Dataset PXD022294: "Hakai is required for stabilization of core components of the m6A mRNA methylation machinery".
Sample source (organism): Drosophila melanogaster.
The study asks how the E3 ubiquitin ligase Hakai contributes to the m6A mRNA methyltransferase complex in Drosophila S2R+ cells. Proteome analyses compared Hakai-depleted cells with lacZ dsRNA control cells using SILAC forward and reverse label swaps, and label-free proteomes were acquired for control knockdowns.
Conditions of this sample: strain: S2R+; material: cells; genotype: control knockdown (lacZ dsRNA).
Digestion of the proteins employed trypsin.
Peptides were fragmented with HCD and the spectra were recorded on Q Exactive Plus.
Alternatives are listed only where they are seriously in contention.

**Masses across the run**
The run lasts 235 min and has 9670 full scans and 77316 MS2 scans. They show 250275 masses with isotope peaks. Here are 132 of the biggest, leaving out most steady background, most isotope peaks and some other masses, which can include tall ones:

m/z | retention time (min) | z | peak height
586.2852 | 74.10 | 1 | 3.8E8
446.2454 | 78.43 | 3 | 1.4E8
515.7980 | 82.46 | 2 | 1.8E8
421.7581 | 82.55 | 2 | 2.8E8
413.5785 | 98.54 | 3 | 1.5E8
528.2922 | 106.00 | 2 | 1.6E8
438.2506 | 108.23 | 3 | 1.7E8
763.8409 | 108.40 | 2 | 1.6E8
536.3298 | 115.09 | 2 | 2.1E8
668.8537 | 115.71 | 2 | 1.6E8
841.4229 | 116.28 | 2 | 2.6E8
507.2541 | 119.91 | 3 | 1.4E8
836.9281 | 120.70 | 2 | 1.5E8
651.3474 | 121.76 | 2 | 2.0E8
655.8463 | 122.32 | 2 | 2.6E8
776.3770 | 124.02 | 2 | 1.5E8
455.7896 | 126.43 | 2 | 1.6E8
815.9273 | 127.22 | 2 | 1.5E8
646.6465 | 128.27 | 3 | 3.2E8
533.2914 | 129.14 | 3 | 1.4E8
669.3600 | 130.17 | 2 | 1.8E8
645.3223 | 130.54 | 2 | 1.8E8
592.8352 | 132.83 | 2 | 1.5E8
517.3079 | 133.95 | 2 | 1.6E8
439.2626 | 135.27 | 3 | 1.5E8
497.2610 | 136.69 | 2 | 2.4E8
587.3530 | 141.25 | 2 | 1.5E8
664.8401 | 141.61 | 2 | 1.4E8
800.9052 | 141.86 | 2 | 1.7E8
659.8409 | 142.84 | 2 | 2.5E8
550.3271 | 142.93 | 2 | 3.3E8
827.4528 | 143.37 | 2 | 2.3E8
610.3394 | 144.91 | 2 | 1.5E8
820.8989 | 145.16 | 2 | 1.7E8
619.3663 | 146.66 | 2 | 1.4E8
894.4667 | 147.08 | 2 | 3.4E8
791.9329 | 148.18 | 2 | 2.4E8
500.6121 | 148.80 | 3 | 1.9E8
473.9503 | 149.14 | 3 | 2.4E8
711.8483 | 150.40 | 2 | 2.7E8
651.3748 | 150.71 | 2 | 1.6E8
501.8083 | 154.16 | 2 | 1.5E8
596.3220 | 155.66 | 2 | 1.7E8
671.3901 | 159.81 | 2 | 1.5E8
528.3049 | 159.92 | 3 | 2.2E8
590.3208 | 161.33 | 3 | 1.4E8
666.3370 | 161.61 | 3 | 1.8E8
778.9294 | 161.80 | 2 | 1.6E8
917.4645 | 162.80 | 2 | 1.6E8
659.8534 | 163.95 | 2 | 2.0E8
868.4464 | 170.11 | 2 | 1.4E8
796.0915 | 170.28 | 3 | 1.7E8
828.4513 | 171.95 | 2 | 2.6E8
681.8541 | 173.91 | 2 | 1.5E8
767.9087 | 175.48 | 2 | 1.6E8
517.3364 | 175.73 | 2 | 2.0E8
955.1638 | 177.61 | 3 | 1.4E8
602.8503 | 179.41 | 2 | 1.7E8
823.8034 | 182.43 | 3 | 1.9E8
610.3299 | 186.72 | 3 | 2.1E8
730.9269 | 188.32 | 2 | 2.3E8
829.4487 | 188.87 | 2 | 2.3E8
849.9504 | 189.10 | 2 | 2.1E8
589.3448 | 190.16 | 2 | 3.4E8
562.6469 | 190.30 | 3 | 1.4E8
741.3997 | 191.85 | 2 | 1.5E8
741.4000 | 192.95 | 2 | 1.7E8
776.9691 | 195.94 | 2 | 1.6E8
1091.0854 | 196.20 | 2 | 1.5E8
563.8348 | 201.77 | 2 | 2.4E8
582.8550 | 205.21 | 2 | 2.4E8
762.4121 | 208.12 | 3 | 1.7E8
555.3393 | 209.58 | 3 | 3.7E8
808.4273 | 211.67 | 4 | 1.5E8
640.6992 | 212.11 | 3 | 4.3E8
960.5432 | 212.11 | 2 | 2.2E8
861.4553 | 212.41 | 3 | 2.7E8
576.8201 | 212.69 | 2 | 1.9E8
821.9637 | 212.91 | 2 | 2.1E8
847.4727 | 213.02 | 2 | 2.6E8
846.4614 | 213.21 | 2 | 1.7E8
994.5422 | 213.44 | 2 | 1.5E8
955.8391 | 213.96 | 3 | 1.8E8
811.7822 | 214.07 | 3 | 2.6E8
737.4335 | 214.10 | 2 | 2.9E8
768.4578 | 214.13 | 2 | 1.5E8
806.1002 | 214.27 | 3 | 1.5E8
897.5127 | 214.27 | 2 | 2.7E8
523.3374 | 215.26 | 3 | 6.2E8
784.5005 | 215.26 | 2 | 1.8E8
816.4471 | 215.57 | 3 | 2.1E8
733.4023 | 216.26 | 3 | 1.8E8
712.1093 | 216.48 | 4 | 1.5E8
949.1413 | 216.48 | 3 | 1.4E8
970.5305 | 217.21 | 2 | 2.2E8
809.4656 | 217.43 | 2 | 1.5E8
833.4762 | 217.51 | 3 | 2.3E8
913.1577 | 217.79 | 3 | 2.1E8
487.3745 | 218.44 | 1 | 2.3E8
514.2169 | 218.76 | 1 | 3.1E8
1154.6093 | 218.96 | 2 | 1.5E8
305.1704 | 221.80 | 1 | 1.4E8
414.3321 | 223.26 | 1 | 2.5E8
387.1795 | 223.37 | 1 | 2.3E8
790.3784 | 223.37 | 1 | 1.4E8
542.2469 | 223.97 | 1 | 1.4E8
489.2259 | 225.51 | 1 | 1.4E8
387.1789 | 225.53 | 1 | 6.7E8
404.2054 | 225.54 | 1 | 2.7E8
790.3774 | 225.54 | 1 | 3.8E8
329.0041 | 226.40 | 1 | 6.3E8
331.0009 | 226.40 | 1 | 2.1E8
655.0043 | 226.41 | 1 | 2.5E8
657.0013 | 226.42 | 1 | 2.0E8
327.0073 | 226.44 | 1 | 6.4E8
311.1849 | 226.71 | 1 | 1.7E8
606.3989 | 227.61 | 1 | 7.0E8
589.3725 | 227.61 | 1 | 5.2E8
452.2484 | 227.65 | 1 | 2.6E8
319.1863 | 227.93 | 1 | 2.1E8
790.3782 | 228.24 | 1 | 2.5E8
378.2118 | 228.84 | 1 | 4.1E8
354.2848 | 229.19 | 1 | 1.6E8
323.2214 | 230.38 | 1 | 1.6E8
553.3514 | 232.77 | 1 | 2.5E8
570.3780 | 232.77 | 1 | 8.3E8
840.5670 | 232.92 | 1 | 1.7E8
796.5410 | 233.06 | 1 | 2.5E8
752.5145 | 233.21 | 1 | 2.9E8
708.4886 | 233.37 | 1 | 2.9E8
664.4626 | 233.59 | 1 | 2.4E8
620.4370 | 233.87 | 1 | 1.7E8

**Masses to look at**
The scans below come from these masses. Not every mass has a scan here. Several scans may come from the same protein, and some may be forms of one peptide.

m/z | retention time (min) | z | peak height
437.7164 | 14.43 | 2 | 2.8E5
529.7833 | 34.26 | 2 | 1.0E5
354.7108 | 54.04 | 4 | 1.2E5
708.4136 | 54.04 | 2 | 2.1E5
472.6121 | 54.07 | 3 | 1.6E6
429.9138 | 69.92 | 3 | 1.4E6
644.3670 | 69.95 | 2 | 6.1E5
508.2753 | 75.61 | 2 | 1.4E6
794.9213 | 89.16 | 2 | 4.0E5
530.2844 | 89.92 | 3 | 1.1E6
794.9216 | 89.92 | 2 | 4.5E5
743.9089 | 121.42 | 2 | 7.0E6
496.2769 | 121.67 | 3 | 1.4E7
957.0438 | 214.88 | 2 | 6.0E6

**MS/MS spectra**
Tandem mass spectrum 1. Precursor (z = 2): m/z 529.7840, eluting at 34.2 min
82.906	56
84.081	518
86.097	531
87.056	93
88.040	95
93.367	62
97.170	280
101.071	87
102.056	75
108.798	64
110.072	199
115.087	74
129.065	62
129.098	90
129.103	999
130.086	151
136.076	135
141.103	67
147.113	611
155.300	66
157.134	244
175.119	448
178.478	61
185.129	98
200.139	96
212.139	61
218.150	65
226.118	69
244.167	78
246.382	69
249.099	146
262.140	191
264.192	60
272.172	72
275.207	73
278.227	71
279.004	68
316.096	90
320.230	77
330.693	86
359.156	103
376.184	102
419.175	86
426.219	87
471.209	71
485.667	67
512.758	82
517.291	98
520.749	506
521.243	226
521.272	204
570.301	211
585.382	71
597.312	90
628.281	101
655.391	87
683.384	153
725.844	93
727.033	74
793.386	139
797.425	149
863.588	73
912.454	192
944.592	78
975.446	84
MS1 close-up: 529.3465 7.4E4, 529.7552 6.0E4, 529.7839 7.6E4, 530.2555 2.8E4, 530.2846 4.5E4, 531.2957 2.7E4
ID: ARDLNINDK (moderate)
Source protein: Rho-associated protein kinase (Rok, Q9U779), if the peptide is right
Annotated peaks:
84.081 K-NH3 immonium
86.097 L/I immonium
87.056 N immonium
88.040 D immonium
129.103 y1-H2O
130.086 y1-NH3
147.113 y1
262.140 y2
359.156 y3-NH3
376.184 y3
521.272 precursor-NH3++
570.301 b5
655.391 a6
683.384 b6
797.425 b7
912.454 b8

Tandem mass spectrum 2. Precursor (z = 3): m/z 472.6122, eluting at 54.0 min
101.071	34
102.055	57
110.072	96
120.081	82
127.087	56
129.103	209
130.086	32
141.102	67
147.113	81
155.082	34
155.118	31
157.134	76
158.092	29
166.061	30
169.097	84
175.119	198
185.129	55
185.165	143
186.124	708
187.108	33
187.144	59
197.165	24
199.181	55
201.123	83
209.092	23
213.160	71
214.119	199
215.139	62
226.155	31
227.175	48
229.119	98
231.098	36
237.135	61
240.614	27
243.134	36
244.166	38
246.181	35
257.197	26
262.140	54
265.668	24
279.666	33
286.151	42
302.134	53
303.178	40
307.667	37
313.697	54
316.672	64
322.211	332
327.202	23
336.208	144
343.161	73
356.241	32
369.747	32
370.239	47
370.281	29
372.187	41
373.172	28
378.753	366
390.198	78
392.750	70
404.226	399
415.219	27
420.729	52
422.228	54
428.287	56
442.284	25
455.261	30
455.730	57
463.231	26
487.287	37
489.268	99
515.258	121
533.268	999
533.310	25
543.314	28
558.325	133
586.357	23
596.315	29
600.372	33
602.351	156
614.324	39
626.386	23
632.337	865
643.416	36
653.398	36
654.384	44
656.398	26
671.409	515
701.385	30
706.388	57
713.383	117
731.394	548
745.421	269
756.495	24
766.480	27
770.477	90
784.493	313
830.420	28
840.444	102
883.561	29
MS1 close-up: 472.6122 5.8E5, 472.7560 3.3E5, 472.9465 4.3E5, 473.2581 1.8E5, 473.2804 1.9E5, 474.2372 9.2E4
ID: KKTEALLVETQR (very high)
Source protein: Rho-associated protein kinase (Rok, Q9U779)
Annotated peaks:
101.071 Q immonium
102.055 E immonium
129.103 b2++
157.134 int(AL-CO)
158.092 y1-NH3
175.119 y1
185.129 int(AL)
185.165 int(LV-CO)
199.181 int(LL-CO)
201.123 int(VE-CO)
213.160 int(LV)
227.175 int(LL)
229.119 int(VE)
231.098 int(TE)
257.197 b2
279.666 b5++
286.151 y2-NH3
302.134 int(TEA)
303.178 y2
307.667 y5-H2O++
316.672 y5++
327.202 b6-H2O++
336.208 b6++
392.750 b7++
404.226 y3
415.219 int(TEAL)
442.284 b8++
487.287 b4
515.258 y4-H2O
533.268 y4
558.325 b5
614.324 y5-H2O
632.337 y5
643.416 a6
653.398 b6-H2O
654.384 b6-NH3
671.409 b6
745.421 y6
756.495 a7
766.480 b7-H2O
784.493 b7
883.561 b8
Probably co-isolated: NVELVQDK (2+, m/z 472.76): y1 147.113, b2 214.119, y2 262.140, b3 343.161, y3 390.198, y4 489.268, y5 602.351, y6 731.394

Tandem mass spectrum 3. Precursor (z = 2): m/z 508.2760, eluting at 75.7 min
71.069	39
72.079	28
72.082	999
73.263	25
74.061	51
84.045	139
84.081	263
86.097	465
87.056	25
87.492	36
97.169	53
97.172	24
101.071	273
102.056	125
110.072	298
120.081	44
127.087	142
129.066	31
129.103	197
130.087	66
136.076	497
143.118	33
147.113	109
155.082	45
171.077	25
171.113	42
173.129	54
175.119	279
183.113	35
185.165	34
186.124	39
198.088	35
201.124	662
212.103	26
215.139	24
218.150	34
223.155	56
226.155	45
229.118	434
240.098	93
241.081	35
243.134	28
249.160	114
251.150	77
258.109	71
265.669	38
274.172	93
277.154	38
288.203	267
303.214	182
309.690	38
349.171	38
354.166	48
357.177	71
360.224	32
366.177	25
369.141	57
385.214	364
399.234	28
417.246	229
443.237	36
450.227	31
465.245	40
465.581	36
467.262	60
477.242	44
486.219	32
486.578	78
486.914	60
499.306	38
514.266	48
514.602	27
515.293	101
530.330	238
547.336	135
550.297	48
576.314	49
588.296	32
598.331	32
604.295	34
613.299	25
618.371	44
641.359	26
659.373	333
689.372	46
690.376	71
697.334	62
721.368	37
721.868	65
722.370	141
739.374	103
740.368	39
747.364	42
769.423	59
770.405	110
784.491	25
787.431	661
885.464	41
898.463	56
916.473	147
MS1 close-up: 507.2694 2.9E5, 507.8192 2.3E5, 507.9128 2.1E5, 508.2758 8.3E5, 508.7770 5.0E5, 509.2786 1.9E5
ID: VEQEIELR (very high)
Source protein: Rho-associated protein kinase (Rok, Q9U779)
Annotated peaks:
72.082 V immonium
84.045 E-H2O immonium
86.097 L/I immonium
101.071 Q immonium
102.056 E immonium
175.119 y1
201.124 a2
215.139 int(EI-CO)
229.118 b2
240.098 int(EQ-H2O)
243.134 int(EI)
258.109 int(EQ)
265.669 y4++
288.203 y2
357.177 b3
385.214 y6-H2O++
399.234 y3-H2O
417.246 y3
450.227 y7-NH3++
486.219 b4
530.330 y4
641.359 y5-H2O
659.373 y5
769.423 y6-H2O
770.405 y6-NH3
787.431 y6
898.463 y7-H2O
916.473 y7

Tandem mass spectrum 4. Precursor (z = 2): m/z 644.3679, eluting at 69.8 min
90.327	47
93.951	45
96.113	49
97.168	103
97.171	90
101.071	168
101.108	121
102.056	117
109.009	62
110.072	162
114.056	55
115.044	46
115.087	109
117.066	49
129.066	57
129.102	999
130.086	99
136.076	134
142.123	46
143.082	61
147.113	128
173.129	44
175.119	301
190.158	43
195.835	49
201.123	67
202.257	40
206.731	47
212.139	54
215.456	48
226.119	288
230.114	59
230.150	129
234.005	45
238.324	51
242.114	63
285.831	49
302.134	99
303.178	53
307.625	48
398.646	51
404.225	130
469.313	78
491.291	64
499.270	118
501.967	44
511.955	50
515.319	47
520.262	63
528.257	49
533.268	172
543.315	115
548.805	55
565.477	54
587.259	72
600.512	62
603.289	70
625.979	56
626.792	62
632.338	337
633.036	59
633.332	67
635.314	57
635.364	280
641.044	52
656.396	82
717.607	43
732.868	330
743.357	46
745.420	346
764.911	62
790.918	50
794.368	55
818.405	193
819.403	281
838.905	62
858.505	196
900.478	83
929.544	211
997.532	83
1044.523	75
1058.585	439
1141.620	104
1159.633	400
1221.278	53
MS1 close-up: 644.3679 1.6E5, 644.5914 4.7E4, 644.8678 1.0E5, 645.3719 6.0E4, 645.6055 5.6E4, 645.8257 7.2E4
Against scan 2, this peptide measures about 128.09 Da lighter. Shared peaks include scan 2's y1, y2, y3, y4, y5 and y6. Shifted by that mass: that scan's b6 to 543.315 (b5 here), b7 to 656.396 (b6 here).
ID: KTEALLVETQR (very high)
Source protein: Rho-associated protein kinase (Rok, Q9U779)
Annotated peaks:
101.071 Q immonium
101.108 a1
102.056 E immonium
175.119 y1
212.139 b2-H2O
230.150 b2
302.134 int(TEA)
303.178 y2
404.225 y3
515.319 a5
533.268 y4
543.315 b5
632.338 y5
635.364 precursor-H2O++
656.396 b6
745.420 y6
858.505 y7
929.544 y8
1058.585 y9
1141.620 y10-H2O
1159.633 y10

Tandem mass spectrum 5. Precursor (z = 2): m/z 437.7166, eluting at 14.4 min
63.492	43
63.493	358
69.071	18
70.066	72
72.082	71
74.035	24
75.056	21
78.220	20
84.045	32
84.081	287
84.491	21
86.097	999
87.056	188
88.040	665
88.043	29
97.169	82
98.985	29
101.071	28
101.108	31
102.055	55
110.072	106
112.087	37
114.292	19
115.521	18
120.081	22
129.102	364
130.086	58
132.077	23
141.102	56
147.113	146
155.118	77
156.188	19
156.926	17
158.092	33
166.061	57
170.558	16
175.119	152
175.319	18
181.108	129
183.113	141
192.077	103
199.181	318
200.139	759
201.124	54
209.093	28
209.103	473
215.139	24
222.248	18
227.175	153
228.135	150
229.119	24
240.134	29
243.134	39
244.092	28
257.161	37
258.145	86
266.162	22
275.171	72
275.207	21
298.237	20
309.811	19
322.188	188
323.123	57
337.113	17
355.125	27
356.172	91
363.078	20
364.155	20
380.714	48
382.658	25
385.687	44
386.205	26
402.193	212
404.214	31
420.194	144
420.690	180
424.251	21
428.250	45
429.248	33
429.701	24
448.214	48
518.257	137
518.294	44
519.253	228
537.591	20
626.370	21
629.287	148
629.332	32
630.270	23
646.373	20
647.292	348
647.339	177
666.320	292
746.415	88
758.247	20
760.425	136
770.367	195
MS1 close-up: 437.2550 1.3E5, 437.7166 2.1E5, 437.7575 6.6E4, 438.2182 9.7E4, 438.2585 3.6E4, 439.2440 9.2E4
ID: NLENEQK (very high)
Source protein: Rho-associated protein kinase (Rok, Q9U779)
Annotated peaks:
84.045 E-H2O immonium
84.081 K-NH3 immonium
86.097 L/I immonium
87.056 a1
101.071 Q immonium
101.108 K immonium
102.055 E immonium
129.102 y1-H2O
130.086 y1-NH3
147.113 y1
200.139 a2
228.135 b2
257.161 y2-H2O
258.145 y2-NH3
275.171 y2
386.205 y3-H2O
404.214 y3
518.257 y4
629.287 y5-H2O
630.270 y5-NH3

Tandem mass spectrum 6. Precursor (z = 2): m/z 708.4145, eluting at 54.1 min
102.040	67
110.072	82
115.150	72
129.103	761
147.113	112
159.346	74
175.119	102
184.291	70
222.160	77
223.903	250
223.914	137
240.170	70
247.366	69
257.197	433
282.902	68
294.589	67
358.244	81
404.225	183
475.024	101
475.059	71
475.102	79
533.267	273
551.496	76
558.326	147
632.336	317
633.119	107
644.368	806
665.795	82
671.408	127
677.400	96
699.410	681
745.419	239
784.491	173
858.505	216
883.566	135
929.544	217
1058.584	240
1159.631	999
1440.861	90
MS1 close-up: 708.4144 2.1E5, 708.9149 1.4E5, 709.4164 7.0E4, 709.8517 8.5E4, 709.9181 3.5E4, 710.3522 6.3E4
Same neutral mass as scan 2, in a different charge state and at about the same time. Shared peaks include scan 2's b6, b7, b8, y1, y3, y4, y5 and y6.
ID: KKTEALLVETQR (very high)
Source protein: Rho-associated protein kinase (Rok, Q9U779)
Annotated peaks:
175.119 y1
240.170 b2-NH3
257.197 b2
358.244 b3
404.225 y3
533.267 y4
558.326 b5
632.336 y5
644.368 y11++
671.408 b6
699.410 precursor-H2O++
745.419 y6
784.491 b7
858.505 y7
883.566 b8
929.544 y8
1058.584 y9
1159.631 y10

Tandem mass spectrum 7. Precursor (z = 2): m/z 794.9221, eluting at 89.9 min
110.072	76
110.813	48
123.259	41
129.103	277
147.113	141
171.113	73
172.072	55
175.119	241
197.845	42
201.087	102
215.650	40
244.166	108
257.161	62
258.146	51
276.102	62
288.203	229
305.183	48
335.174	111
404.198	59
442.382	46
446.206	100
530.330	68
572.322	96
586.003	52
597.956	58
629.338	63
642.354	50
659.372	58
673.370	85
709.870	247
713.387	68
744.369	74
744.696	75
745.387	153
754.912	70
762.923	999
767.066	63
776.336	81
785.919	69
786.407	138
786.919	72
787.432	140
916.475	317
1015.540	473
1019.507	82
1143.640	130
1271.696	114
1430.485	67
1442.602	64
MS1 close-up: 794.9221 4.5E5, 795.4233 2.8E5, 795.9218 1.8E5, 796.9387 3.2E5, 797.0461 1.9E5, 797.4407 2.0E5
Against scan 3, the neutral mass is about 573.29 Da heavier. The peaks in common include that scan's y1, y2, y4, y5, y6 and y7.
ID: VAM[+15.9949]QKVEQEIELR (very high)
Source protein: Rho-associated protein kinase (Rok, Q9U779)
Annotated peaks:
171.113 b2
175.119 y1
257.161 int(QK)
276.102 int(M[+15.9949]Q)
288.203 y2
404.198 int(M[+15.9949]QK)
446.206 b4
530.330 y4
572.322 y9++
659.372 y5
673.370 b6
709.870 y11++
713.387 y12-CH4SO++
745.387 y12++
762.923 precursor-CH4SO++
785.919 precursor-H2O++
786.407 precursor-NH3++
787.432 y6
916.475 y7
1015.540 y8
1143.640 y9
1271.696 y10

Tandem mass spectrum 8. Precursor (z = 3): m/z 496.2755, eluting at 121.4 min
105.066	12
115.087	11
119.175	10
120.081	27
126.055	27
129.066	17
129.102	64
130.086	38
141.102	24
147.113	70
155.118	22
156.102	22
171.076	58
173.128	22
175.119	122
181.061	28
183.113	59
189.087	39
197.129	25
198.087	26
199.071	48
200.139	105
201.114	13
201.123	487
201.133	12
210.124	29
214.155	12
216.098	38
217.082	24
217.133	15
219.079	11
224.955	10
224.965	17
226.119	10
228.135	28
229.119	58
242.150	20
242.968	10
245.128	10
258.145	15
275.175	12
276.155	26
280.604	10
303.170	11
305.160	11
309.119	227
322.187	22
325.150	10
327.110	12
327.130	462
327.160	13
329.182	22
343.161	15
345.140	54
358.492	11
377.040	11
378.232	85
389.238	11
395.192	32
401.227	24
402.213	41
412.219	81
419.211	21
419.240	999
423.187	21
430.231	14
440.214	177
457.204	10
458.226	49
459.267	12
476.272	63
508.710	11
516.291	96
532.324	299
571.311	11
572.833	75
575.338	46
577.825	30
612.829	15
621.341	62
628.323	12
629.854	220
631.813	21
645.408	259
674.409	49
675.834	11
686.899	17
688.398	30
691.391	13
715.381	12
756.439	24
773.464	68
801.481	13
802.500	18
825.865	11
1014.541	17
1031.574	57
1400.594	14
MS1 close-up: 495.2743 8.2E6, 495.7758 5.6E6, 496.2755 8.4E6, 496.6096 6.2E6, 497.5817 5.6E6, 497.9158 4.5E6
ID: DLNINDKVVSLEK (very high)
Source protein: Rho-associated protein kinase (Rok, Q9U779)
Annotated peaks:
129.102 y1-H2O
130.086 y1-NH3
147.113 y1
201.123 a2
229.119 b2
258.145 y2-H2O
276.155 y2
325.150 b3-H2O
343.161 b3
389.238 y3
457.204 int(NIND)
459.267 y8++
476.272 y4
516.291 y9++
572.833 y10++
575.338 y5
621.341 y11-NH3++
629.854 y11++
674.409 y6
802.500 y7
1014.541 y9-NH3
1031.574 y9

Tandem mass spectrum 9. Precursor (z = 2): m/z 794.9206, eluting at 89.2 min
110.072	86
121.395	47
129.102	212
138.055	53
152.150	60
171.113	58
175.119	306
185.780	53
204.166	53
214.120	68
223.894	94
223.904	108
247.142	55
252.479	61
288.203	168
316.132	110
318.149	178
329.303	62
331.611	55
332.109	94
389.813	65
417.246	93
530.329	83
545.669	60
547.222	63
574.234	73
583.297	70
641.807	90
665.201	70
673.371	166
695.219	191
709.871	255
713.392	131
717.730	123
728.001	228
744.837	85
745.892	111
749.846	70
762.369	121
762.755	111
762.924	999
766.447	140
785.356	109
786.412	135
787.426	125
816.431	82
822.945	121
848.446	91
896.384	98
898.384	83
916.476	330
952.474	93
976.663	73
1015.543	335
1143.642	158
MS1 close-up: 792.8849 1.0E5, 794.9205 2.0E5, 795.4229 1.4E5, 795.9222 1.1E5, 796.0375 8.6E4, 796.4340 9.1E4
Same precursor as scan 7. Shared peaks include scan 7's y1, y2, y4, y6, y7, y8, y9 and y11++.
ID: VAM[+15.9949]QKVEQEIELR (very high)
Source protein: Rho-associated protein kinase (Rok, Q9U779)
Annotated peaks:
171.113 b2
175.119 y1
288.203 y2
318.149 b3
417.246 y3
530.329 y4
673.371 b6
709.871 y11++
762.924 precursor-CH4SO++
786.412 precursor-NH3++
787.426 y6
916.476 y7
1015.543 y8
1143.642 y9

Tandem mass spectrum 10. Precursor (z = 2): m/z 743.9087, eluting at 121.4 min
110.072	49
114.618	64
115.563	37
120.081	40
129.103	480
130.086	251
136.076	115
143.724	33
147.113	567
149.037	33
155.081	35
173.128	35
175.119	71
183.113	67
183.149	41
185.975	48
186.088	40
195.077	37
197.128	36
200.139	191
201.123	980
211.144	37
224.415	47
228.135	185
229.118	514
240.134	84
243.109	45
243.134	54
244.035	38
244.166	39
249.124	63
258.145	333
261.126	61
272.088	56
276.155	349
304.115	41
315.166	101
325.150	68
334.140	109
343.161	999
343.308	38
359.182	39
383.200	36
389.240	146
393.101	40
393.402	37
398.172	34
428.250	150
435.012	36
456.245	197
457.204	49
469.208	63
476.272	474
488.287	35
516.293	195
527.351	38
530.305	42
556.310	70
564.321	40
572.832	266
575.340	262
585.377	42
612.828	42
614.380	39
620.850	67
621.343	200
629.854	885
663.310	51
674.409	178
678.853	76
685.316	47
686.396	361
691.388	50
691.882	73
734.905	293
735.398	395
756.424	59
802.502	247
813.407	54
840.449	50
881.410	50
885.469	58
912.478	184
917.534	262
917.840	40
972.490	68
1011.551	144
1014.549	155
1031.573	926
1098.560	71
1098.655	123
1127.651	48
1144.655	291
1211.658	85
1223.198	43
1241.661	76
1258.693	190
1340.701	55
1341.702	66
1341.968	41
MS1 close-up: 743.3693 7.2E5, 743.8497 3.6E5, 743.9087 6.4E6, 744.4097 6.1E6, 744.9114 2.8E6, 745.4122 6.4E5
The same neutral mass as scan 8, in a different charge state and at about the same time. Shared peaks include scan 8's y4, y5, y6, y7, y9, y9++, y10++ and y11++.
ID: DLNINDKVVSLEK (very high)
Source protein: Rho-associated protein kinase (Rok, Q9U779)
Annotated peaks:
129.103 y1-H2O
130.086 y1-NH3
147.113 y1
200.139 int(LN-CO)
201.123 a2
228.135 int(LN)
229.118 b2
243.134 int(LE)
258.145 y2-H2O
276.155 y2
315.166 a3
325.150 b3-H2O
343.161 b3
389.240 y3
428.250 a4
456.245 b4
457.204 int(NIND)
476.272 y4
516.293 y9++
564.321 y10-NH3++
572.832 y10++
575.340 y5
620.850 y11-H2O++
621.343 y11-NH3++
629.854 y11++
674.409 y6
685.316 b6
686.396 y12++
734.905 precursor-H2O++
735.398 precursor-NH3++
802.502 y7
813.407 b7
912.478 b8
917.534 y8
1011.551 b9
1014.549 y9-NH3
1031.573 y9
1144.655 y10
1211.658 b11
1258.693 y11
1340.701 b12
1341.702 b12 isotope

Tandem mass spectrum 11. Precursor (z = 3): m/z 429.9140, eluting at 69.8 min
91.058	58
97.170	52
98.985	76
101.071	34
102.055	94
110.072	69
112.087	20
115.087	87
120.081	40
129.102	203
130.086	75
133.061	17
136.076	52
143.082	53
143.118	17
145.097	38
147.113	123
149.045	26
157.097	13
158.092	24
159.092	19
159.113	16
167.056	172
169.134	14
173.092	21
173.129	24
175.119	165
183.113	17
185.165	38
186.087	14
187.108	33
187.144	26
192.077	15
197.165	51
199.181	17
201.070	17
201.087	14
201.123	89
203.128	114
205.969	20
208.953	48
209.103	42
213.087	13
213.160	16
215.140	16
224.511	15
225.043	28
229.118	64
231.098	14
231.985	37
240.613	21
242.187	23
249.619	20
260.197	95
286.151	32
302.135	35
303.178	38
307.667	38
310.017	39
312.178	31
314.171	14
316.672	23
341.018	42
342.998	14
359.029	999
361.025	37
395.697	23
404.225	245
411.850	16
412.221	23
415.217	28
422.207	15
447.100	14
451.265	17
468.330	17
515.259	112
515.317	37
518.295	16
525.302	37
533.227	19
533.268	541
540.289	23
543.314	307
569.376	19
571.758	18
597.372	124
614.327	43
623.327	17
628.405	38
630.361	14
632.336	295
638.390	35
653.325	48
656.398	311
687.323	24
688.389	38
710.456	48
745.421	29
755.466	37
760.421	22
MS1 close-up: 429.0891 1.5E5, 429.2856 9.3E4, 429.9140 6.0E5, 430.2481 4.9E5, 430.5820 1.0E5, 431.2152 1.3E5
The same neutral mass as scan 4, at another charge and at about the same time. Shared peaks include that scan's b5, b6, y1, y2, y3, y4, y5 and y6.
ID: KTEALLVETQR (very high)
Source protein: Rho-associated protein kinase (Rok, Q9U779)
Annotated peaks:
101.071 Q immonium
102.055 E immonium
112.087 R-NH3 immonium
158.092 y1-NH3
175.119 y1
286.151 y2-NH3
302.135 int(TEA)
303.178 y2
307.667 y5-H2O++
314.171 int(EAL)
316.672 y5++
404.225 y3
412.221 b4-H2O
415.217 int(TEAL)
515.259 y4-H2O
515.317 a5
525.302 b5-H2O
533.268 y4
543.314 b5
614.327 y5-H2O
628.405 a6
632.336 y5
638.390 b6-H2O
656.398 b6
745.421 y6
755.466 b7

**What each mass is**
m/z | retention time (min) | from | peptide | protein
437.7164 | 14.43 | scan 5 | NLENEQK | Rok
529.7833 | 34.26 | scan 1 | ARDLNINDK (uncertain) | Rok, if the peptide is right
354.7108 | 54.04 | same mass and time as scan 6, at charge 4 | KKTEALLVETQR | Rok
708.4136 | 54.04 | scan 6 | KKTEALLVETQR | Rok
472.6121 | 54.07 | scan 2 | KKTEALLVETQR | Rok
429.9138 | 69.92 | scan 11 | KTEALLVETQR | Rok
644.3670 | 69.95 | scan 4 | KTEALLVETQR | Rok
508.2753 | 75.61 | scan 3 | VEQEIELR | Rok
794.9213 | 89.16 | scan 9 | VAM[+15.9949]QKVEQEIELR | Rok
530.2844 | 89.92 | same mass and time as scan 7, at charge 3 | VAM[+15.9949]QKVEQEIELR | Rok
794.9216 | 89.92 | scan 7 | VAM[+15.9949]QKVEQEIELR | Rok
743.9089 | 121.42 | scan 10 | DLNINDKVVSLEK | Rok
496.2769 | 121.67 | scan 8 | DLNINDKVVSLEK | Rok
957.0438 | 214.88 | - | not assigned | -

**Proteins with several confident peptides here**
- Scans 2, 3, 4, 5, 6, 7, 8, 9, 10 and 11: 6 peptides of Rho-associated protein kinase (Rok, Q9U779). These scans cover residues 515-546 and 551-563 of its 1390 residues. Scan 1 may belong here too.